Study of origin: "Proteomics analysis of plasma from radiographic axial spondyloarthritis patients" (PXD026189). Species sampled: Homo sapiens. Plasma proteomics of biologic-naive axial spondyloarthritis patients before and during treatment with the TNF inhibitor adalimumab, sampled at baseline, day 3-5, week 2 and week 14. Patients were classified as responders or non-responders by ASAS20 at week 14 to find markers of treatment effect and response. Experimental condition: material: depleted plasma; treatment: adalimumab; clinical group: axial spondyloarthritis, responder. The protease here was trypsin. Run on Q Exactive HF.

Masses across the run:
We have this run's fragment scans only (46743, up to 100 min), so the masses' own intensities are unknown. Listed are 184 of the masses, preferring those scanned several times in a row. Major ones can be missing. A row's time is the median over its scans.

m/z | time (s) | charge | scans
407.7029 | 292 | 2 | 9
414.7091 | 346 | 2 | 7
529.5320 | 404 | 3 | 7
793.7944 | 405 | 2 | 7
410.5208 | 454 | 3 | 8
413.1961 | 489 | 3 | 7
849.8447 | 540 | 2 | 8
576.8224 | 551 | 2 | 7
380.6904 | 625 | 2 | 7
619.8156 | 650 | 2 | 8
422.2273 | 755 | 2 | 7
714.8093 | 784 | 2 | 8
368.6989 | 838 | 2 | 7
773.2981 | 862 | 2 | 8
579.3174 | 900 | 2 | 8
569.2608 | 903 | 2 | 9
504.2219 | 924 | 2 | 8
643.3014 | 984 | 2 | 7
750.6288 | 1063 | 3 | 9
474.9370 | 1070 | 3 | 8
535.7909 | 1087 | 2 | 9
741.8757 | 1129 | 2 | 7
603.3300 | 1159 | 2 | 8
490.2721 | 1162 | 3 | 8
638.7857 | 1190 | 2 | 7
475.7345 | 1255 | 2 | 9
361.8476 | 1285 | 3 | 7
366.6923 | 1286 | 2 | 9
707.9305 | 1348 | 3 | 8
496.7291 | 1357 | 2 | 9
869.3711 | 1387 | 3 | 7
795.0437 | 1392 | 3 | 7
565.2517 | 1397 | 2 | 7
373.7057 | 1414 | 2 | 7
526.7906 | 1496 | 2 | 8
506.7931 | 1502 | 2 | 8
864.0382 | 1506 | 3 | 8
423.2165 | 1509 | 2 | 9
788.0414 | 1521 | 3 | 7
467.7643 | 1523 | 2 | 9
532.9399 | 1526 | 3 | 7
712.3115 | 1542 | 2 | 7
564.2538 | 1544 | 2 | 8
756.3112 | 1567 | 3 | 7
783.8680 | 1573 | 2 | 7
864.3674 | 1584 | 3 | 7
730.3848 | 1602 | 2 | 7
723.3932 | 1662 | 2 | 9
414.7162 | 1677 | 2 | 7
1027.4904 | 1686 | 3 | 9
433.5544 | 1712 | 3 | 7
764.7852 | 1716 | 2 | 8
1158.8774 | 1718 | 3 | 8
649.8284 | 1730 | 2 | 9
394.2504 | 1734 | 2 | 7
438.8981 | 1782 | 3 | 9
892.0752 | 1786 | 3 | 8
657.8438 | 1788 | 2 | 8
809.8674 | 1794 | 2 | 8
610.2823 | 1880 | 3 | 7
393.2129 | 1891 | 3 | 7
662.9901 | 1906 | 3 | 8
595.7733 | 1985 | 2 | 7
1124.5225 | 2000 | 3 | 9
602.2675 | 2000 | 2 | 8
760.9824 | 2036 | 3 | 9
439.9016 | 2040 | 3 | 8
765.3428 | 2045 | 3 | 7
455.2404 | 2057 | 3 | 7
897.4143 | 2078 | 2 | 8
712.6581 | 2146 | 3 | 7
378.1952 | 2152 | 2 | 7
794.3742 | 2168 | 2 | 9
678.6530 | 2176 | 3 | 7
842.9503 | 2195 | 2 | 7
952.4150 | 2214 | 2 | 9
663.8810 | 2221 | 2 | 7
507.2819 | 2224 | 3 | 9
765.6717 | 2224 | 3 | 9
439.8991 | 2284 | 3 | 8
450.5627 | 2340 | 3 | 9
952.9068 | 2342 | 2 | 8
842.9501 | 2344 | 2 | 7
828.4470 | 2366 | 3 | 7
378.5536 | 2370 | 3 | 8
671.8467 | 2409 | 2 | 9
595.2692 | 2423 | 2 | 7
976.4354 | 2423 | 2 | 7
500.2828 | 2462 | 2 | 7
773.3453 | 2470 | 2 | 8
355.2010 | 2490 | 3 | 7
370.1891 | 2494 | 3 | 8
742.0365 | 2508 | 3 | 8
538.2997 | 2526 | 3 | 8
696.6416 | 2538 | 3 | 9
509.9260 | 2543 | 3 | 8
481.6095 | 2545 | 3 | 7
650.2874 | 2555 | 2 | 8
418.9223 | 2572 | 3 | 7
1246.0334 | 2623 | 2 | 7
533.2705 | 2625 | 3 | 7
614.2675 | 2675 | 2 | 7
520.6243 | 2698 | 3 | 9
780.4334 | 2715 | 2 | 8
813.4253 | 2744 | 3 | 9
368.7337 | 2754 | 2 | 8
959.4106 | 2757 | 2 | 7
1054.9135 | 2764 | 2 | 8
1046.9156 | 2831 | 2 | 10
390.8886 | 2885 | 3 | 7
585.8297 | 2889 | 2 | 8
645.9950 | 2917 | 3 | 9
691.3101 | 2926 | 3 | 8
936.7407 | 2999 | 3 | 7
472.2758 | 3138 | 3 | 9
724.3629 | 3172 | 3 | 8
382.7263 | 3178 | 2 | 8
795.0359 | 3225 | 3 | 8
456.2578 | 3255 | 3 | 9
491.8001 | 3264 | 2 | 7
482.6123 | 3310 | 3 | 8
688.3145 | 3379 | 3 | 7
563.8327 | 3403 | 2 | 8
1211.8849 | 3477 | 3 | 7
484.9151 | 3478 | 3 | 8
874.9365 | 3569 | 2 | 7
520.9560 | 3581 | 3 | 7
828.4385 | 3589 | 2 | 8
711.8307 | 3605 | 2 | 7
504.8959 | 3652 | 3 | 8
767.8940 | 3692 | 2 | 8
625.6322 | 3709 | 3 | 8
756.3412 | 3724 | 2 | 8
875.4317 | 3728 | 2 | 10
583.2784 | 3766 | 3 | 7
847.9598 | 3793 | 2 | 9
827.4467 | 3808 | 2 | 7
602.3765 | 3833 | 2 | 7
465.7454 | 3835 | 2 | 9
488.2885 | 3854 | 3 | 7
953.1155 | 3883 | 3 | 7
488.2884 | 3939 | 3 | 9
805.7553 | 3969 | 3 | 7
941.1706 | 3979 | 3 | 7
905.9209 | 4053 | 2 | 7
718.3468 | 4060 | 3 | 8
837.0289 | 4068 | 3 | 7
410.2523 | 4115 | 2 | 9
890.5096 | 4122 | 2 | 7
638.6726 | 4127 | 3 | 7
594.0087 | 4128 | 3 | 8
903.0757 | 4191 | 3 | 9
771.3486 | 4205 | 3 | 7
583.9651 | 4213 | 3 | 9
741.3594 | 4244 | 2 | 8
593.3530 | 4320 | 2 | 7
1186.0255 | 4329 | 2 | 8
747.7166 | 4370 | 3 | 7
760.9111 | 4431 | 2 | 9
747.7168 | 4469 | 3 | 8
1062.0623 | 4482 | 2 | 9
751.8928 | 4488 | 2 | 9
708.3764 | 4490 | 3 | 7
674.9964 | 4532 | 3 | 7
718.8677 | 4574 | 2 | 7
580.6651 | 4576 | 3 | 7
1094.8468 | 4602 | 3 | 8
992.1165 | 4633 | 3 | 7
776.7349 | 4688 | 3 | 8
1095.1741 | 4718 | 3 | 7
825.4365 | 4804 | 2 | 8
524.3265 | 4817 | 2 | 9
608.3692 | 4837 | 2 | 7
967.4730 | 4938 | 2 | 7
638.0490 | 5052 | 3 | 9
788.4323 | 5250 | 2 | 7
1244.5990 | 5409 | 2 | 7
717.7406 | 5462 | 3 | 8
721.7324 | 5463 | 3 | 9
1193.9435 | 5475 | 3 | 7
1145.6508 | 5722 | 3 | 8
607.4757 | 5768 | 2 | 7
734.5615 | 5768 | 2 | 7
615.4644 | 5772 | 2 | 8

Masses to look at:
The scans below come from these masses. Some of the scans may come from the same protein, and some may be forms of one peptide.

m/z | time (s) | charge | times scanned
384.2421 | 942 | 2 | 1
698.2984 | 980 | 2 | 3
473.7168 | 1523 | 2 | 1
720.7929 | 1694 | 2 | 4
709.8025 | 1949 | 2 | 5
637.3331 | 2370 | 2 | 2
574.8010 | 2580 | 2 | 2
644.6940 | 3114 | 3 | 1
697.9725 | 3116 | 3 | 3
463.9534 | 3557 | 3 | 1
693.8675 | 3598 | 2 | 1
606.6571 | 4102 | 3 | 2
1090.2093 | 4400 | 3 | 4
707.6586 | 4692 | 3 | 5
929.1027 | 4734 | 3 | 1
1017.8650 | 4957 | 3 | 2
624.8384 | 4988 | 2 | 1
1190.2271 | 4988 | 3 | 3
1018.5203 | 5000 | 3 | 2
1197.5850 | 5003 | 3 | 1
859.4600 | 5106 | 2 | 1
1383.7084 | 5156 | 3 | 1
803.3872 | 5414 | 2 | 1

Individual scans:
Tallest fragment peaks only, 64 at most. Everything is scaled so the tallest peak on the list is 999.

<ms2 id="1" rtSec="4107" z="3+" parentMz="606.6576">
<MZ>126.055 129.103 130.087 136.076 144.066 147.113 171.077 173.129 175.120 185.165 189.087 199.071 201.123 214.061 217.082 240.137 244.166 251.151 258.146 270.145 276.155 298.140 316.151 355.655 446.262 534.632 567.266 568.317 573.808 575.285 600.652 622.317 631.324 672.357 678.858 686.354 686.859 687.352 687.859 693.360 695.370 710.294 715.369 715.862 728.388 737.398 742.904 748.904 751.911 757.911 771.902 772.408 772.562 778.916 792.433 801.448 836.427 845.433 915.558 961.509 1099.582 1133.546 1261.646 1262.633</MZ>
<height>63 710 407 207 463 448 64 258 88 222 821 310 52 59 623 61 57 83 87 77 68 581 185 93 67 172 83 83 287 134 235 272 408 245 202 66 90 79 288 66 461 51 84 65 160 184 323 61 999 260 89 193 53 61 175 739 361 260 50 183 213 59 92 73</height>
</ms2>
Match: DTVIKPLLVEPEGLEK with a calcium ion in place of two protons (+37.947 Da); the site is not settled
Match probability: 90%
Annotation: 147.11 y1 | 276.16 y2 | 446.26 y4 | 710.29 y6 | 355.66 y6(2+) | 1261.65 y11 | 631.32 y11(2+) | 695.37 y12(2+) | 751.91 y13(2+) | 801.45 y14(2+) | 534.63 y14(3+) | 568.32 y15(3+) | 217.08 b2 | 316.15 b3 | 686.86 b12(2+) | 715.37 b13(2+) | 771.90 b14(2+) | 836.43 b15(2+) | 129.10 y1-H2O | 130.09 y1-NH3 | 258.15 y2-H2O | 622.32 y11-H2O(2+) | 742.90 y13-H2O(2+) | 792.43 y14-H2O(2+) | 199.07 b2-H2O | 298.14 b3-H2O | 189.09 a2 | 600.65 precursor-H2O(3+) | 173.13 internal-TV-CO | 201.12 internal-TV

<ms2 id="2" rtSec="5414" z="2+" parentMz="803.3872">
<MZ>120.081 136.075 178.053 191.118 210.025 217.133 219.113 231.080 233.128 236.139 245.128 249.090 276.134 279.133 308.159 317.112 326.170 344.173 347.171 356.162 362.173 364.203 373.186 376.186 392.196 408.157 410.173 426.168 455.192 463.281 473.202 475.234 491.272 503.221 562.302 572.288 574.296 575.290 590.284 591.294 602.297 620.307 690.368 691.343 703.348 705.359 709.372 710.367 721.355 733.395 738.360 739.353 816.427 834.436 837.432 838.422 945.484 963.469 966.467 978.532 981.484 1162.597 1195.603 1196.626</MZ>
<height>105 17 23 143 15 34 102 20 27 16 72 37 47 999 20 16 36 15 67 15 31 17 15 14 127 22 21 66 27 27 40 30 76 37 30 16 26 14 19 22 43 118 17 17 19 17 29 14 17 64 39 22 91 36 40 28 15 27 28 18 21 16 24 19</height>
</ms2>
Match: AFQPFFVELTM[Oxidation]PY
Match probability: 99%
Annotation: 279.13 y2 | 426.17 y3 | 219.11 b2 | 347.17 b3 | 591.29 b5 | 738.36 b6 | 837.43 b7 | 966.47 b8 | 362.17 y3-CH4SO | 408.16 y3-H2O | 1195.60 y10-CH4SO | 1162.60 b10-H2O | 191.12 a2 | 710.37 a6 | 217.13 internal-PF-CO | 231.08 internal-TM[Oxidation]-H2O | 245.13 internal-PF | 249.09 internal-TM[Oxidation] | 276.13 internal-FQ | 373.19 internal-FQP | 376.19 internal-FVE | 392.20 internal-PFF | 620.31 internal-PFFVE | 733.40 internal-PFFVEL | 120.08 imm. F | 136.08 imm. Y

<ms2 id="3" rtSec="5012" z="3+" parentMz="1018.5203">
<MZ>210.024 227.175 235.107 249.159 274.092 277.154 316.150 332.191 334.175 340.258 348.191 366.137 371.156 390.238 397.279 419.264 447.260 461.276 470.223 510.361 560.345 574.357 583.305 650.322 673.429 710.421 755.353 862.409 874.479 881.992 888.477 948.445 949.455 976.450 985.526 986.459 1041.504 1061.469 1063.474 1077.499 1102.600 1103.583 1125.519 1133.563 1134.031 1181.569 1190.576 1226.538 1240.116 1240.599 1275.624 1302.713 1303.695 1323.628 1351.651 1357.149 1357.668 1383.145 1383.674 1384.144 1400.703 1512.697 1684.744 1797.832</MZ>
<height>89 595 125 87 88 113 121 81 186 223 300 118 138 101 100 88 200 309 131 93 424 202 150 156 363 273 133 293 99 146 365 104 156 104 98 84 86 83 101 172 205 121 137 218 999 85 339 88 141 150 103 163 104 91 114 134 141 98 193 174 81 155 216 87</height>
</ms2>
Match: LLIYAVLPTGDVIGDSAKYDVEN[Deamidated]C[Carbamidomethyl]LANK isolated at M+1
Match probability: 30%
Close rivals: LLIYAVLPTGDVIGDSAKYDVENC[Carbamidomethyl]LAN[Deamidated]K isolated at M+1 - 5%
Annotation for the first candidate: 332.19 y3 | 948.45 y8 | 1063.47 y9 | 1226.54 y10 | 1512.70 y13 | 1684.74 y15 | 1797.83 y16 | 1134.03 y21(2+) | 1190.58 y22(2+) | 1240.12 y23(2+) | 1275.62 y24(2+) | 1357.15 y25(2+) | 227.18 b2 | 340.26 b3 | 574.36 b5 | 673.43 b6 | 1102.60 b21(2+) | 1125.52 y21-NH3(2+) | 1181.57 y22-H2O(2+) | 334.18 internal-YAV | 348.19 internal-IYA | 371.16 internal-PTGD | 390.24 internal-LIY | 447.26 internal-IYAV | 461.28 internal-LIYA | 470.22 internal-PTGDV | 583.31 internal-PTGDVI | 949.46 y8 iso1

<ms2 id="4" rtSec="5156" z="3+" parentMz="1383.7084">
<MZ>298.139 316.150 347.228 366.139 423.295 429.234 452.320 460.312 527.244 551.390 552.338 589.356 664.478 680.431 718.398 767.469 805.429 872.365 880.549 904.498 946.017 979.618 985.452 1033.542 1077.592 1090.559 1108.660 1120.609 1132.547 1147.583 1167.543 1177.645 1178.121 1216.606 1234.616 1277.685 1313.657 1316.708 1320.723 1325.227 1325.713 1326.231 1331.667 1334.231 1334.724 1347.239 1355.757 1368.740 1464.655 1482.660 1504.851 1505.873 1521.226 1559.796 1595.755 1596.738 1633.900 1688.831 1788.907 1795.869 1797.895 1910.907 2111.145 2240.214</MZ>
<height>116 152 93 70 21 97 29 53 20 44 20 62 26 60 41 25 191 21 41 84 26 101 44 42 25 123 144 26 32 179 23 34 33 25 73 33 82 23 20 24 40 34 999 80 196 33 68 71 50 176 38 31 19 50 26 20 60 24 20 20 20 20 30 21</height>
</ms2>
Match: DTVIKPLLVEPEGLEKETTFNSLLC[Trioxidation]PSGGEVSEELSLK
Match probability: 90%
Annotation: 347.23 y3 | 460.31 y4 | 589.36 y5 | 718.40 y6 | 805.43 y7 | 904.50 y8 | 1033.54 y9 | 1090.56 y10 | 1147.58 y11 | 1234.62 y12 | 1331.67 y13 | 1482.66 y14 | 1595.76 y15 | 1795.87 y17 | 1521.23 y28(2+) | 316.15 b3 | 429.23 b4 | 767.47 b7 | 880.55 b8 | 979.62 b9 | 1108.66 b10 | 1504.85 b14 | 1633.90 b15 | 946.02 b17(2+) | 2240.21 b20 | 1120.61 b20(2+) | 1277.69 b23(2+) | 1334.23 b24(2+) | 1216.61 y12-H2O | 1313.66 y13-H2O | 1464.66 y14-H2O | 298.14 b3-H2O | 1325.23 b24-H2O(2+) | 1325.71 b24-NH3(2+) | 423.30 internal-PLLV | 452.32 internal-IKPL | 527.24 internal-PSGGEV | 552.34 internal-PLLVE | 1334.72 b24(2+) iso1

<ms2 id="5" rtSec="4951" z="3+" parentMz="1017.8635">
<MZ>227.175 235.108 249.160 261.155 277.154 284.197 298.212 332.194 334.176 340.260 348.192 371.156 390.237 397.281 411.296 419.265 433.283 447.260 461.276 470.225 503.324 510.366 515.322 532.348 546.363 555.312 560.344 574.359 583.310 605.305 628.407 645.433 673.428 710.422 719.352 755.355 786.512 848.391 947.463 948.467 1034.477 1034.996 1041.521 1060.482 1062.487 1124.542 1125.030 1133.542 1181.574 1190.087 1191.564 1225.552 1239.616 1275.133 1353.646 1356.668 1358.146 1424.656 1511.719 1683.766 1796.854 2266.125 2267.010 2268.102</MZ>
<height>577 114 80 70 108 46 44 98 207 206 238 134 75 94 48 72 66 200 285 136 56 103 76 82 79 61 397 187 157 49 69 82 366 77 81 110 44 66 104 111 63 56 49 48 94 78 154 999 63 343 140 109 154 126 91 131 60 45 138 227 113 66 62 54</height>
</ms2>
Match: LLIYAVLPTGDVIGDSAKYDVENC[Carbamidomethyl]LANK
Match probability: 99%
Annotation: 261.16 y2 | 332.19 y3 | 605.31 y5 | 719.35 y6 | 848.39 y7 | 947.46 y8 | 1062.49 y9 | 1225.55 y10 | 1353.65 y11 | 1511.72 y13 | 1683.77 y15 | 1796.85 y16 | 948.47 y17(2+) | 1034.48 y19(2+) | 1133.54 y21(2+) | 1190.09 y22(2+) | 1239.62 y23(2+) | 1275.13 y24(2+) | 1356.67 y25(2+) | 227.18 b2 | 340.26 b3 | 503.32 b4 | 574.36 b5 | 673.43 b6 | 786.51 b7 | 1124.54 y21-H2O(2+) | 1125.03 y21-NH3(2+) | 1181.57 y22-NH3(2+) | 546.36 a5 | 645.43 a6 | 235.11 internal-YA | 249.16 internal-IY-CO | 277.15 internal-IY | 284.20 internal-AVL | 334.18 internal-YAV | 348.19 internal-IYA | 371.16 internal-PTGD | 390.24 internal-LIY | 447.26 internal-IYAV | 461.28 internal-LIYA | 470.23 internal-PTGDV | 583.31 internal-PTGDVI

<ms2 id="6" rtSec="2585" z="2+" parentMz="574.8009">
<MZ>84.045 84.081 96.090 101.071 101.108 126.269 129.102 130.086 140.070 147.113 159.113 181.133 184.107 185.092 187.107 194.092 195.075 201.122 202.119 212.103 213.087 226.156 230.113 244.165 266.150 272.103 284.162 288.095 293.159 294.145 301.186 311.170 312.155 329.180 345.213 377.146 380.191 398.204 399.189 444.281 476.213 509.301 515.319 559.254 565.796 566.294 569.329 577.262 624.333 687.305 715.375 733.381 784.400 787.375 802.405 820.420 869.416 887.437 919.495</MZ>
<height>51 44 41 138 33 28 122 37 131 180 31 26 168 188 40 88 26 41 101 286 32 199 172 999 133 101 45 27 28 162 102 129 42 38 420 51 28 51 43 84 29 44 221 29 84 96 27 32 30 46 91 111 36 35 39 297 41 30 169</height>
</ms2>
Match: QTVSW[Dioxidation]AVTPK
Match probability: 90%
Annotation: 147.11 y1 | 244.17 y2 | 345.21 y3 | 444.28 y4 | 515.32 y5 | 733.38 y6 | 820.42 y7 | 919.50 y8 | 230.11 b2 | 329.18 b3 | 129.10 y1-H2O | 130.09 y1-NH3 | 226.16 y2-H2O | 715.38 y6-H2O | 802.41 y7-H2O | 212.10 b2-H2O | 213.09 b2-NH3 | 311.17 b3-H2O | 312.16 b3-NH3 | 398.20 b4-H2O | 399.19 b4-NH3 | 687.31 b6-H2O | 101.07 a1 | 202.12 a2 | 301.19 a3 | 565.80 precursor-H2O(2+) | 159.11 internal-VS-CO | 187.11 internal-VS | 201.12 internal-TV | 377.15 internal-SW[Dioxidation]A | 476.21 internal-VSW[Dioxidation]A | 84.05 imm. Q-NH3 | 84.08 imm. K-NH3 | 101.11 imm. K | 566.29 precursor-H2O(2+) iso1

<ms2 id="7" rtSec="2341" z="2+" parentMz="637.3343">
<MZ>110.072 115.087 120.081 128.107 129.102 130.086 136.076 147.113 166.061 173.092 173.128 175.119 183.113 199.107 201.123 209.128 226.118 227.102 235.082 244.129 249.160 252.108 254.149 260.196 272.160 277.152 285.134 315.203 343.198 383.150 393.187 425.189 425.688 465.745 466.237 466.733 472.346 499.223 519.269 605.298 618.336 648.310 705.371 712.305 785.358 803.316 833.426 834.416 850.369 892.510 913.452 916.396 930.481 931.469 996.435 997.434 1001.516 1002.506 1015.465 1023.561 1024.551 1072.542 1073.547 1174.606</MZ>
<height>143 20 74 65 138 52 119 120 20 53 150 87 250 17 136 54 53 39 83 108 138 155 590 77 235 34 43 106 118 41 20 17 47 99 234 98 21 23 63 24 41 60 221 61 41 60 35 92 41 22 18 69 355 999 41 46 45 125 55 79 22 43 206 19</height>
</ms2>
Match: VTAAPQ[Deamidated]SVC[Carbamidomethyl]ALR
Match probability: 98%
Annotation: 175.12 y1 | 519.27 y4 | 618.34 y5 | 705.37 y6 | 834.42 y7 | 931.47 y8 | 466.24 y8(2+) | 1002.51 y9 | 1073.55 y10 | 201.12 b2 | 272.16 b3 | 343.20 b4 | 913.45 y8-H2O | 183.11 b2-H2O | 254.15 b3-H2O | 173.13 a2 | 315.20 a4 | 173.09 internal-TA | 199.11 internal-PQ[Deamidated]-CO | 226.12 internal-TAA-H2O | 227.10 internal-PQ[Deamidated] | 244.13 internal-TAA

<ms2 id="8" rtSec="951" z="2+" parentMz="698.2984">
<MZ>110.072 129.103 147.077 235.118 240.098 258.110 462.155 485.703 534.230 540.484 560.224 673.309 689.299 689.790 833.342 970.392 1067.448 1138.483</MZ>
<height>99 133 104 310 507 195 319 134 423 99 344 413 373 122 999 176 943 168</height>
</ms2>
Match: EQAPHC[Carbamidomethyl]IC[Carbamidomethyl]AN[Ammonia-loss]GR
Match probability: 70%
Annotation: 560.22 y5 | 673.31 y6 | 833.34 y7 | 970.39 y8 | 485.70 y8(2+) | 1138.48 y10 | 258.11 b2 | 1067.45 b9 | 534.23 b9(2+) | 240.10 b2-H2O | 689.30 precursor-H2O(2+) | 689.79 precursor-NH3(2+) | 235.12 internal-PH | 110.07 imm. H

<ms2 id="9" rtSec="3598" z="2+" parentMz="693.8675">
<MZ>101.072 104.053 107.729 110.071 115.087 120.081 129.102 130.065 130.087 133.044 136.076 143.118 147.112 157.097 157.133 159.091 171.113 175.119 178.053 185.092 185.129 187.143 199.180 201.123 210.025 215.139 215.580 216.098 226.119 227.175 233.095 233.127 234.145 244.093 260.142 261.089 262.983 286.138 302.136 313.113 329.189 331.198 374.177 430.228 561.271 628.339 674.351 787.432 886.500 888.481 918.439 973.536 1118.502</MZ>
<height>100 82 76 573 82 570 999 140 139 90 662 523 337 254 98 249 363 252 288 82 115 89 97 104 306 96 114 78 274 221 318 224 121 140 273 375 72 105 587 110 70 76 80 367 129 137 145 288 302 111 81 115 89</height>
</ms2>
Match: AVDQSVLLMKPDA
Match probability: 99%
Annotation: 302.14 y3 | 430.23 y4 | 561.27 y5 | 674.35 y6 | 787.43 y7 | 886.50 y8 | 973.54 y9 | 171.11 b2 | 286.14 b3 | 143.12 a2 | 101.07 imm. Q | 104.05 imm. M

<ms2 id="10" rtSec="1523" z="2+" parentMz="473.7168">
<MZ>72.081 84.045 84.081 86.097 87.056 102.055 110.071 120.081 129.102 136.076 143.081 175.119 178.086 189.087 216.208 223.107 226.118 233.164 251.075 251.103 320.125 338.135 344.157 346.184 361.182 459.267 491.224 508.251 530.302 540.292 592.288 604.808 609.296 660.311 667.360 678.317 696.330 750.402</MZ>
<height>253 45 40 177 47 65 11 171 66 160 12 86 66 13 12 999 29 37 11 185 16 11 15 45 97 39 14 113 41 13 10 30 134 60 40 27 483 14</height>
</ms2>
Match: SYSTFGER
Match probability: 99%
Annotation: 175.12 y1 | 361.18 y3 | 508.25 y4 | 609.30 y5 | 696.33 y6 | 251.10 b2 | 338.14 b3 | 344.16 y3-NH3 | 491.22 y4-NH3 | 678.32 y6-H2O | 320.13 b3-H2O | 223.11 a2 | 189.09 internal-ST | 84.05 imm. E-H2O | 102.06 imm. E | 120.08 imm. F | 136.08 imm. Y

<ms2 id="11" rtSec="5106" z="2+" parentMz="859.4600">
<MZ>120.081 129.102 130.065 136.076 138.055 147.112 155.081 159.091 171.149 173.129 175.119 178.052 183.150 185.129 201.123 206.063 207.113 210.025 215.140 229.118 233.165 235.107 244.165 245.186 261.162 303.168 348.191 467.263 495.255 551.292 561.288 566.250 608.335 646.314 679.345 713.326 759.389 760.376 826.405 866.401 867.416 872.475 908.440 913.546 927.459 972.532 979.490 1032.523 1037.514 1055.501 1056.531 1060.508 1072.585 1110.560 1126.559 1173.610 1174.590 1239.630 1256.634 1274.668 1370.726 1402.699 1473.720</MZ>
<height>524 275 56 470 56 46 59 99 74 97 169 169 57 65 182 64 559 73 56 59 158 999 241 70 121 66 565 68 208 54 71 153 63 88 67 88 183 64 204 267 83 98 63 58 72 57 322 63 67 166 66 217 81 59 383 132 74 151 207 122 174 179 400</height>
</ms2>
Match: AYIFIDEAHITQALI
Match probability: 99%
Annotation: 245.19 y2 | 1110.56 y10 | 1370.73 y12 | 235.11 b2 | 348.19 b3 | 495.26 b4 | 608.34 b5 | 1060.51 b9 | 1173.61 b10 | 1402.70 b12 | 1473.72 b13 | 1256.63 b11-H2O | 207.11 a2 | 467.26 a4 | 185.13 internal-AL | 201.12 internal-ID-CO | 215.14 internal-IT | 229.12 internal-ID | 120.08 imm. F | 136.08 imm. Y

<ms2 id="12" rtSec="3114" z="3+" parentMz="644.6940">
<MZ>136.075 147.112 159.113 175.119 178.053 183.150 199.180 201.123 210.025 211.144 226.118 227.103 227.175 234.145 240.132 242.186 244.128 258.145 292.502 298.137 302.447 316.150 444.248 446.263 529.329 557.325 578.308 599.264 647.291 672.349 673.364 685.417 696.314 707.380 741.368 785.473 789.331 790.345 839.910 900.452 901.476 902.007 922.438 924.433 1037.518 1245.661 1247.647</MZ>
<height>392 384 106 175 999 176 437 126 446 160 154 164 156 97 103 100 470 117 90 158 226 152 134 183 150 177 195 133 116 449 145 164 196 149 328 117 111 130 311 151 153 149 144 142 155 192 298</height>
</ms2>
Match: KDTVIKPLLVEPEGLEK and an aluminium ion in place of three protons (+23.958 Da), position not fixed by the fragments
Match probability: 90%
Annotation: 147.11 y1 | 446.26 y4 | 599.26 y5 | 696.31 y6 | 924.43 y8 | 1037.52 y9 | 1247.65 y11 | 244.13 b2 | 444.25 b4 | 557.33 b5 | 685.42 b6 | 258.15 y2-H2O | 226.12 b2-H2O | 227.10 b2-NH3 | 298.14 internal-DTV-H2O | 316.15 internal-DTV

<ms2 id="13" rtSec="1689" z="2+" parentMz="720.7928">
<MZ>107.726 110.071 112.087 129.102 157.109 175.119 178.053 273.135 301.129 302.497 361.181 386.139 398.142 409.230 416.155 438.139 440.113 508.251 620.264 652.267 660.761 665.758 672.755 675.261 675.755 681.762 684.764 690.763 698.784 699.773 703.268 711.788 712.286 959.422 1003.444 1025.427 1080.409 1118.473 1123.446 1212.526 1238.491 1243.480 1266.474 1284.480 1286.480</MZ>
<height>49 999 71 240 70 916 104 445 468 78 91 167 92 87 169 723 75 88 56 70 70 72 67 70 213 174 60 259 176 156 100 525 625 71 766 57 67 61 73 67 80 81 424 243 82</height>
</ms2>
Compared with scan 10, this peptide measures about 494.15 Da heavier. Shared peaks include scan 10's y1, y3 and y4.
Match: HYDGSYSTFGER and a sodium ion in place of a proton (+21.982 Da), position not fixed by the fragments
Match probability: 90%
Annotation: 175.12 y1 | 361.18 y3 | 508.25 y4 | 1003.44 y9 | 652.27 y11(2+) | 301.13 b2 | 438.14 b3 | 1080.41 b9 | 1266.47 b11 | 157.11 y1-H2O | 1123.45 y10-NH3 | 1286.48 y11-NH3 | 273.14 a2 | 711.79 precursor-H2O(2+) | 712.29 precursor-NH3(2+) | 110.07 imm. H | 112.09 imm. R-NH3

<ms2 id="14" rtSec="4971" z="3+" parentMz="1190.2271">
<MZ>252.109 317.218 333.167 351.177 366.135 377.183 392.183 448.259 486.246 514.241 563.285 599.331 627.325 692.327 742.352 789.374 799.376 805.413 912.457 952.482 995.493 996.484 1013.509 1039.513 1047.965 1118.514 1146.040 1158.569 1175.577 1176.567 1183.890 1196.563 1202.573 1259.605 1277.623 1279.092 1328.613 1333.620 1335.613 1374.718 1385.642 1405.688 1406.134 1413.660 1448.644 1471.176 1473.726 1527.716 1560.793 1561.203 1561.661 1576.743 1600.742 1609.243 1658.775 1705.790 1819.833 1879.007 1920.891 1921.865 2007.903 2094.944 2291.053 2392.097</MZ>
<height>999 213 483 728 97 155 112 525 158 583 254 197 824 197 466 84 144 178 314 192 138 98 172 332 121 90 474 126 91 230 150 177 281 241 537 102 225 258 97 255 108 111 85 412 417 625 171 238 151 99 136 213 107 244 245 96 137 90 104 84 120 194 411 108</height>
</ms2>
Match: HNVYIN[Deamidated]GITYTPVSSTNEKDMYSFLEDMGLK isolated at M+1
Match probability: 90%
Annotation: 317.22 y3 | 448.26 y4 | 563.29 y5 | 692.33 y6 | 805.41 y7 | 952.48 y8 | 1039.51 y9 | 1202.57 y10 | 1333.62 y11 | 1448.64 y12 | 1576.74 y13 | 1705.79 y14 | 1819.83 y15 | 1920.89 y16 | 2007.90 y17 | 2094.94 y18 | 1047.97 y18(2+) | 2291.05 y20 | 1146.04 y20(2+) | 2392.10 y21 | 1196.56 y21(2+) | 1328.61 y23(2+) | 1413.66 y25(2+) | 1471.18 y26(2+) | 1527.72 y27(2+) | 1609.24 y28(2+) | 1658.78 y29(2+) | 252.11 b2 | 351.18 b3 | 514.24 b4 | 627.33 b5 | 742.35 b6 | 799.38 b7 | 912.46 b8 | 1013.51 b9 | 1176.57 b10 | 1277.62 b11 | 1473.73 b13 | 1560.79 b14 | 996.48 b18(2+) | 1600.74 y28-NH3(2+) | 333.17 b3-H2O | 995.49 b9-H2O | 1158.57 b10-H2O | 1259.61 b11-H2O | 486.25 a4 | 599.33 a5 | 1183.89 precursor-H2O(3+) | 377.18 internal-NVY | 392.18 internal-YIN[Deamidated]

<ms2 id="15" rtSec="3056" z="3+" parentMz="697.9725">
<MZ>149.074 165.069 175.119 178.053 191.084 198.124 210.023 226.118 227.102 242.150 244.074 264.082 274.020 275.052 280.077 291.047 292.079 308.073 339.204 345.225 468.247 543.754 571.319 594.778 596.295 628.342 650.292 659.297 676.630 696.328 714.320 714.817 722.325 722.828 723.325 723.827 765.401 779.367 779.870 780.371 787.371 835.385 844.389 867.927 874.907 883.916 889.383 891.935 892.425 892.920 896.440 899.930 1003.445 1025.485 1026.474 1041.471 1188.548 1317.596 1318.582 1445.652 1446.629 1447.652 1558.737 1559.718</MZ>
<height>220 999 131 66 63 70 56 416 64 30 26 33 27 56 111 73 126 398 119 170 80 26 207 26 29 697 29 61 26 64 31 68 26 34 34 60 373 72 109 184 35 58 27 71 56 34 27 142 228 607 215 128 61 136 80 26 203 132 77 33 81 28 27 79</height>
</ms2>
Match: M[Oxidation]C[Carbamidomethyl]PQLQ[Deamidated]Q[Deamidated]YEMHGPEGLR
Match probability: 60%
Close rivals: M[Oxidation]C[Carbamidomethyl]PQ[Deamidated]LQQ[Deamidated]YEMHGPEGLR - 25%; M[Oxidation]C[Carbamidomethyl]PQLQQ[Deamidated]YEMHGPEGLR isolated at M+1 - 10%
Annotation for the first candidate: 175.12 y1 | 345.23 y3 | 571.32 y5 | 628.34 y6 | 765.40 y7 | 896.44 y8 | 1025.49 y9 | 1188.55 y10 | 594.78 y10(2+) | 1317.60 y11 | 659.30 y11(2+) | 1446.63 y12 | 723.83 y12(2+) | 1559.72 y13 | 780.37 y13(2+) | 844.39 y14(2+) | 892.92 y15(2+) | 308.07 b2 | 650.29 y11-H2O(2+) | 714.82 y12-H2O(2+) | 835.39 y14-H2O(2+) | 883.92 y15-H2O(2+) | 244.07 b2-CH4SO | 280.08 a2 | 198.12 internal-PQ-CO | 226.12 internal-PQ | 227.10 internal-PE | 242.15 internal-QL | 339.20 internal-PQL | 468.25 internal-PQLQ[Deamidated]

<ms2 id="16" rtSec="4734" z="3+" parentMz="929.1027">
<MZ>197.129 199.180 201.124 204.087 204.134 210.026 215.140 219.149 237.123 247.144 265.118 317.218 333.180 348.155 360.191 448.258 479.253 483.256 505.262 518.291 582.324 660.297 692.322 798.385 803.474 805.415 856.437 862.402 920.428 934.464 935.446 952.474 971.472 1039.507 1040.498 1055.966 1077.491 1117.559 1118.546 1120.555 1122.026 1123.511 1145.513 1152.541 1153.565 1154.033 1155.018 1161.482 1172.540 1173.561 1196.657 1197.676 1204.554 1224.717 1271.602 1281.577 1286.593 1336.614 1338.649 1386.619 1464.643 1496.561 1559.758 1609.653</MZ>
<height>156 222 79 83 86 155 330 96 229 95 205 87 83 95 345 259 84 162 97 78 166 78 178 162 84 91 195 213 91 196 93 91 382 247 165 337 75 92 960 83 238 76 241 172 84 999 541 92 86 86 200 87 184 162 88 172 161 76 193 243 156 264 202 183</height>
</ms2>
Match: ITYTPVSSTNEKDM[Oxidation]YSFLEDMGLK
Match probability: 99%
Annotation: 317.22 y3 | 448.26 y4 | 692.32 y6 | 805.42 y7 | 952.47 y8 | 1039.51 y9 | 1464.64 y12 | 1055.97 y18(2+) | 1154.03 y20(2+) | 1204.55 y21(2+) | 1336.61 y23(2+) | 215.14 b2 | 479.25 b4 | 934.46 y8-H2O | 935.45 y8-NH3 | 1122.03 y20-CH4SO(2+) | 1145.51 y20-NH3(2+) | 197.13 b2-H2O | 360.19 b3-H2O

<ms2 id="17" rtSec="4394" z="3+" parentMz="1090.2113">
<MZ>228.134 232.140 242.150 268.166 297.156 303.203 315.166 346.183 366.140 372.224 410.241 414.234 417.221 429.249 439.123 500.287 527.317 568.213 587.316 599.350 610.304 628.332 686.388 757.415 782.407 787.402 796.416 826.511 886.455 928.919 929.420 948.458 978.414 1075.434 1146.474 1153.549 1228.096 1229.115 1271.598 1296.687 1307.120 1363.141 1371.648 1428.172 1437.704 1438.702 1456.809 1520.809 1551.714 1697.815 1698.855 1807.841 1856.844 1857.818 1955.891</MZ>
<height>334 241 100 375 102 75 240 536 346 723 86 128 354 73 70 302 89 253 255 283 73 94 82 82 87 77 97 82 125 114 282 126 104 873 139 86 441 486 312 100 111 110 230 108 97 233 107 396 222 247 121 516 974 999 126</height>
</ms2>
Match: VSVQLEASPAFLAVPVEKEQAPHC[Carbamidomethyl]IC[Trioxidation]ANGR
Match probability: 40%
Annotation: 232.14 y2 | 346.18 y3 | 417.22 y4 | 568.21 y5 | 1075.43 y9 | 1146.47 y10 | 1856.84 y16 | 928.92 y16(2+) | 1955.89 y17 | 1228.10 y22(2+) | 1271.60 y23(2+) | 1307.12 y24(2+) | 1371.65 y25(2+) | 1428.17 y26(2+) | 414.23 b4 | 527.32 b5 | 1363.14 y25-NH3(2+) | 268.17 b3-H2O | 796.42 b8-H2O | 1296.69 b13-NH3 | 228.13 internal-VQ | 242.15 internal-QL | 297.16 internal-QAP | 315.17 internal-SVQ | 429.25 internal-PAFL | 500.29 internal-PAFLA | 599.35 internal-PAFLAV

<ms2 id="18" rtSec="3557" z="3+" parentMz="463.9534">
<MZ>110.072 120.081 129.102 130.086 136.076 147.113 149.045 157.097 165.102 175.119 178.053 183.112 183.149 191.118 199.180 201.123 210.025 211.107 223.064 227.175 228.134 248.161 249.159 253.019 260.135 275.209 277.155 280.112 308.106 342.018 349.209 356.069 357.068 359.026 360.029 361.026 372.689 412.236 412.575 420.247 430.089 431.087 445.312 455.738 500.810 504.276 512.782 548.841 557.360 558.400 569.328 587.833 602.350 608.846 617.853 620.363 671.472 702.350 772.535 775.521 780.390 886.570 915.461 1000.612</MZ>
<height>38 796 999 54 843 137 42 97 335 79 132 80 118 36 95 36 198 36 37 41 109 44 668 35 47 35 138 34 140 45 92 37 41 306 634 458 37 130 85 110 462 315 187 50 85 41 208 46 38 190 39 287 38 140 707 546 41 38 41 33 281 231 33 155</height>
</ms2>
Match: YILNGGTLLGLKK
Match probability: 99%
Annotation: 147.11 y1 | 275.21 y2 | 445.31 y4 | 558.40 y5 | 671.47 y6 | 772.54 y7 | 886.57 y9 | 1000.61 y10 | 500.81 y10(2+) | 557.36 y11(2+) | 277.16 b2 | 504.28 b4 | 129.10 y1-H2O | 130.09 y1-NH3 | 548.84 y11-NH3(2+) | 702.35 b7-NH3 | 249.16 a2 | 136.08 imm. Y

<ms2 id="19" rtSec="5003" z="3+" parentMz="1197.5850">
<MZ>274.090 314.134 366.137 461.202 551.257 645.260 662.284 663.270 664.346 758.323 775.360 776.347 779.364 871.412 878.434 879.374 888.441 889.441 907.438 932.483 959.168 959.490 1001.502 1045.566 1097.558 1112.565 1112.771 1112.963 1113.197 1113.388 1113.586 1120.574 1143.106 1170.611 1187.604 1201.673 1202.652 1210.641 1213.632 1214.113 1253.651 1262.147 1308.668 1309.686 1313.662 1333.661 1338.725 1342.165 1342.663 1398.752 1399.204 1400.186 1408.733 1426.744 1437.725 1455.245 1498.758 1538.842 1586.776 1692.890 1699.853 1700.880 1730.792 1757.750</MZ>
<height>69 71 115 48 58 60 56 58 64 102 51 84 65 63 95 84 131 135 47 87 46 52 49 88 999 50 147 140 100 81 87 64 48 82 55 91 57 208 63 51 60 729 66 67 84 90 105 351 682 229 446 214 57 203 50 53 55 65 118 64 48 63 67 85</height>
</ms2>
Match: ETTFN[Deamidated]SLLC[Carbamidomethyl]PSGGEVSEELSLKLPPNVVEESAR isolated at M+1
Match probability: 90%
Annotation: 1097.56 y10 | 1210.64 y11 | 1338.73 y12 | 1538.84 y14 | 1213.63 y23(2+) | 1262.15 y24(2+) | 1342.17 y25(2+) | 1455.25 y27(2+) | 1498.76 y28(2+) | 907.44 b8 | 1333.66 y25-NH3(2+) | 314.13 b3-H2O | 461.20 b4-H2O | 776.35 b7-H2O | 1342.66 y25(2+) iso1

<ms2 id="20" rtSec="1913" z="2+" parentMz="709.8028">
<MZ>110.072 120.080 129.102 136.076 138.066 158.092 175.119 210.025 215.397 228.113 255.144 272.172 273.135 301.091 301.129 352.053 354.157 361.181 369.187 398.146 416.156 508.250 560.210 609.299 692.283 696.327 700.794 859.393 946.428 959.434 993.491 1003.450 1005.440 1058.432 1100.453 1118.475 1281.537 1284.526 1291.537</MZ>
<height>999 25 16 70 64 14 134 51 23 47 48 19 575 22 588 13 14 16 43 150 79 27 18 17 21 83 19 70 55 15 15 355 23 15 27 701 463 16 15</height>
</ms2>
Against scan 13, this peptide measures about 21.98 Da lighter. Recurring here: scan 13's b2, y1, y3, y4 and y9. Shifted by that mass: that scan's b3 to 416.16.
Match: HYDGSYSTFGER
Match probability: 99%
Annotation: 175.12 y1 | 361.18 y3 | 508.25 y4 | 609.30 y5 | 696.33 y6 | 859.39 y7 | 946.43 y8 | 1003.45 y9 | 1118.48 y10 | 1281.54 y11 | 301.13 b2 | 416.16 b3 | 560.21 b5 | 158.09 y1-NH3 | 1100.45 y10-H2O | 398.15 b3-H2O | 273.14 a2 | 700.79 precursor-H2O(2+) | 110.07 imm. H | 120.08 imm. F | 136.08 imm. Y

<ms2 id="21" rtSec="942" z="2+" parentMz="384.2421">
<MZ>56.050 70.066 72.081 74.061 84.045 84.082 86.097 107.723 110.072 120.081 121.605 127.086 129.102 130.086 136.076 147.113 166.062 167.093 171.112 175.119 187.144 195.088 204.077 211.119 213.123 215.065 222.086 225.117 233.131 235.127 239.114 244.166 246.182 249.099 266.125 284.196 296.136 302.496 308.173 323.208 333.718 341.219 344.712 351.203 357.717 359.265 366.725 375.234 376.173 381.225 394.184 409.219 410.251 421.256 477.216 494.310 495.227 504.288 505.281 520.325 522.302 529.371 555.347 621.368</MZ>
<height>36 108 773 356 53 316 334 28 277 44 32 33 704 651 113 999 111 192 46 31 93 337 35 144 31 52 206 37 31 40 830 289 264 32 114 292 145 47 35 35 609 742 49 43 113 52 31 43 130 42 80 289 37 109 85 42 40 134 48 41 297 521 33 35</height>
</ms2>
Match: THGLLVK
Match probability: 99%
Annotation: 147.11 y1 | 246.18 y2 | 359.27 y3 | 529.37 y5 | 333.72 y6(2+) | 239.11 b2 | 296.14 b3 | 409.22 b4 | 522.30 b5 | 621.37 b6 | 129.10 y1-H2O | 130.09 y1-NH3 | 504.29 b5-H2O | 74.06 a1 | 211.12 a2 | 381.23 a4 | 494.31 a5 | 375.23 precursor-H2O(2+) | 167.09 internal-HG-CO | 171.11 internal-GL | 195.09 internal-HG | 284.20 internal-GLL | 308.17 internal-HGL | 421.26 internal-HGLL | 72.08 imm. V | 84.08 imm. K-NH3 | 86.10 imm. L/I | 110.07 imm. H

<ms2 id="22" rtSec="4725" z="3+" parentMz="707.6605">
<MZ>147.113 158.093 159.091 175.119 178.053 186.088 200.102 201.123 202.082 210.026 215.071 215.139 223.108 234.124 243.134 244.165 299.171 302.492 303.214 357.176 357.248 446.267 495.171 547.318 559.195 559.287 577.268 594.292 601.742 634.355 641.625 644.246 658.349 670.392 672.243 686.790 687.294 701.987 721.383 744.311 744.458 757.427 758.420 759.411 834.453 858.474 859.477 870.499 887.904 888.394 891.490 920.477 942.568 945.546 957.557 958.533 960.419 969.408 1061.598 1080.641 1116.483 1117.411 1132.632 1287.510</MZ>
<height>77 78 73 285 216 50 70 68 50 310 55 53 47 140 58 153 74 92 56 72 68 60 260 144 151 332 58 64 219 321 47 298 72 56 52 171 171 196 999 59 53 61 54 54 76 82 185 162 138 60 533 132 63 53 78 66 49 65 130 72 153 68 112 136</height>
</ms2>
Match: AGAFC[Carbamidomethyl]LSEDAGLGISSTASLR plus a potassium ion in place of a proton (+37.956 Da), site not determined
Match probability: 90%
Annotation: 175.12 y1 | 446.27 y4 | 547.32 y5 | 634.36 y6 | 721.38 y7 | 834.45 y8 | 891.49 y9 | 1061.60 y11 | 1132.63 y12 | 887.90 y17(2+) | 200.10 b3 | 1117.41 b11 | 1287.51 b13 | 158.09 y1-NH3 | 701.99 precursor-NH3(3+) | 299.17 internal-AGLG | 357.18 internal-DAGL

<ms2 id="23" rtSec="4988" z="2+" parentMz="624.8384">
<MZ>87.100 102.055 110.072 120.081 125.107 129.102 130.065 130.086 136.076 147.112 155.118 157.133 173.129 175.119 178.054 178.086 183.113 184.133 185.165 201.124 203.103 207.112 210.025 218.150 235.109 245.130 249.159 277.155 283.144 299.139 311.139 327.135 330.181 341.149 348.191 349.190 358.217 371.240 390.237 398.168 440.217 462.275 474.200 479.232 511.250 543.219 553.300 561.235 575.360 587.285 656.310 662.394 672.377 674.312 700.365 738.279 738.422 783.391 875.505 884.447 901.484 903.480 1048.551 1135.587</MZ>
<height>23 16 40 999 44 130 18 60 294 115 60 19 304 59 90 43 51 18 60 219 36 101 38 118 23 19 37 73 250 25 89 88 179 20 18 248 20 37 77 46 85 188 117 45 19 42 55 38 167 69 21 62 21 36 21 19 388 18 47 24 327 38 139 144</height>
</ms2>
Match: LSFYYLIMAK
Match probability: 99%
Annotation: 147.11 y1 | 218.15 y2 | 349.19 y3 | 462.28 y4 | 575.36 y5 | 738.42 y6 | 901.48 y7 | 1048.55 y8 | 1135.59 y9 | 201.12 b2 | 348.19 b3 | 511.25 b4 | 674.31 b5 | 129.10 y1-H2O | 130.09 y1-NH3 | 183.11 b2-H2O | 330.18 b3-H2O | 656.31 b5-H2O | 173.13 a2 | 207.11 internal-SF-CO | 235.11 internal-SF | 245.13 internal-IM | 249.16 internal-YL-CO | 277.16 internal-YL | 283.14 internal-FY-CO | 299.14 internal-YY-CO | 311.14 internal-FY | 327.14 internal-YY | 358.22 internal-LIM | 390.24 internal-YLI | 398.17 internal-SFY | 440.22 internal-YYL | 474.20 internal-FYY | 553.30 internal-YYLI | 561.24 internal-SFYY | 587.29 internal-FYYL | 120.08 imm. F | 136.08 imm. Y

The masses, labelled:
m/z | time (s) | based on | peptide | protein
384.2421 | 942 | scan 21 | THGLLVK | A2M
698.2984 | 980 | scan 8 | EQAPHC[Carbamidomethyl]IC[Carbamidomethyl]AN[Ammonia-loss]GR (uncertain) | A2M, if the peptide is right
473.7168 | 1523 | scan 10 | SYSTFGER | A2M (or a close relative)
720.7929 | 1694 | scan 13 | HYDGSYSTFGER plus a sodium ion in place of a proton (+21.982 Da), site not determined | A2M
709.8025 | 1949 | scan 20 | HYDGSYSTFGER | A2M
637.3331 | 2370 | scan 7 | VTAAPQ[Deamidated]SVC[Carbamidomethyl]ALR | A2M
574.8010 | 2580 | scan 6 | QTVSW[Dioxidation]AVTPK | A2M
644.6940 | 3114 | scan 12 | KDTVIKPLLVEPEGLEK with an aluminium ion in place of three protons (+23.958 Da); the site is not settled | A2M
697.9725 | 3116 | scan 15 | M[Oxidation]C[Carbamidomethyl]PQLQ[Deamidated]Q[Deamidated]YEMHGPEGLR (modification uncertain) | A2M
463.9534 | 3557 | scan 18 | YILNGGTLLGLKK | A2M
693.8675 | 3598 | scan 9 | AVDQSVLLMKPDA | A2M
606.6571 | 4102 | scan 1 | DTVIKPLLVEPEGLEK with a calcium ion in place of two protons (+37.947 Da) (unlocalised) | A2M
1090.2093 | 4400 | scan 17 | VSVQLEASPAFLAVPVEKEQAPHC[Carbamidomethyl]IC[Trioxidation]ANGR (only a guess) | A2M, if the peptide is right
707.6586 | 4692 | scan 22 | AGAFC[Carbamidomethyl]LSEDAGLGISSTASLR with a potassium ion in place of a proton (+37.956 Da); the site is not settled | A2M (or a close relative)
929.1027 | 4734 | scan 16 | ITYTPVSSTNEKDM[Oxidation]YSFLEDMGLK | A2M
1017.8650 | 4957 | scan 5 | LLIYAVLPTGDVIGDSAKYDVENC[Carbamidomethyl]LANK | A2M
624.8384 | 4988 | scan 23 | LSFYYLIMAK | A2M
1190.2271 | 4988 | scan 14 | HNVYIN[Deamidated]GITYTPVSSTNEKDMYSFLEDMGLK isolated at M+1 | A2M
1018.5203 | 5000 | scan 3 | LLIYAVLPTGDVIGDSAKYDVEN[Deamidated]C[Carbamidomethyl]LANK isolated at M+1 (only a guess) | A2M, if the peptide is right
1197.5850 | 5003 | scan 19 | ETTFN[Deamidated]SLLC[Carbamidomethyl]PSGGEVSEELSLKLPPNVVEESAR isolated at M+1 | A2M
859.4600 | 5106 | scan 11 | AYIFIDEAHITQALI | A2M
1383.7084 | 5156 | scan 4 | DTVIKPLLVEPEGLEKETTFNSLLC[Trioxidation]PSGGEVSEELSLK | A2M
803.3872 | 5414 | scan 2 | AFQPFFVELTM[Oxidation]PY | A2M (or a close relative)

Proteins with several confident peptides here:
- Scans 1, 2, 4, 5, 6, 7, 9, 10, 11, 12, 13, 14, 15, 16, 18, 19, 20, 21, 22 and 23: 19 peptides of Alpha-2-macroglobulin (A2M, P01023). These scans cover residues 480-502, 510-516, 540-567, 587-611, 646-676, 688-704, 767-800, 854-863, 896-945, 1020-1031 and 1054-1068 of its 1474 residues. 3 of the peptides could also come from a close relative. Scans 3, 8 and 17 may belong here too.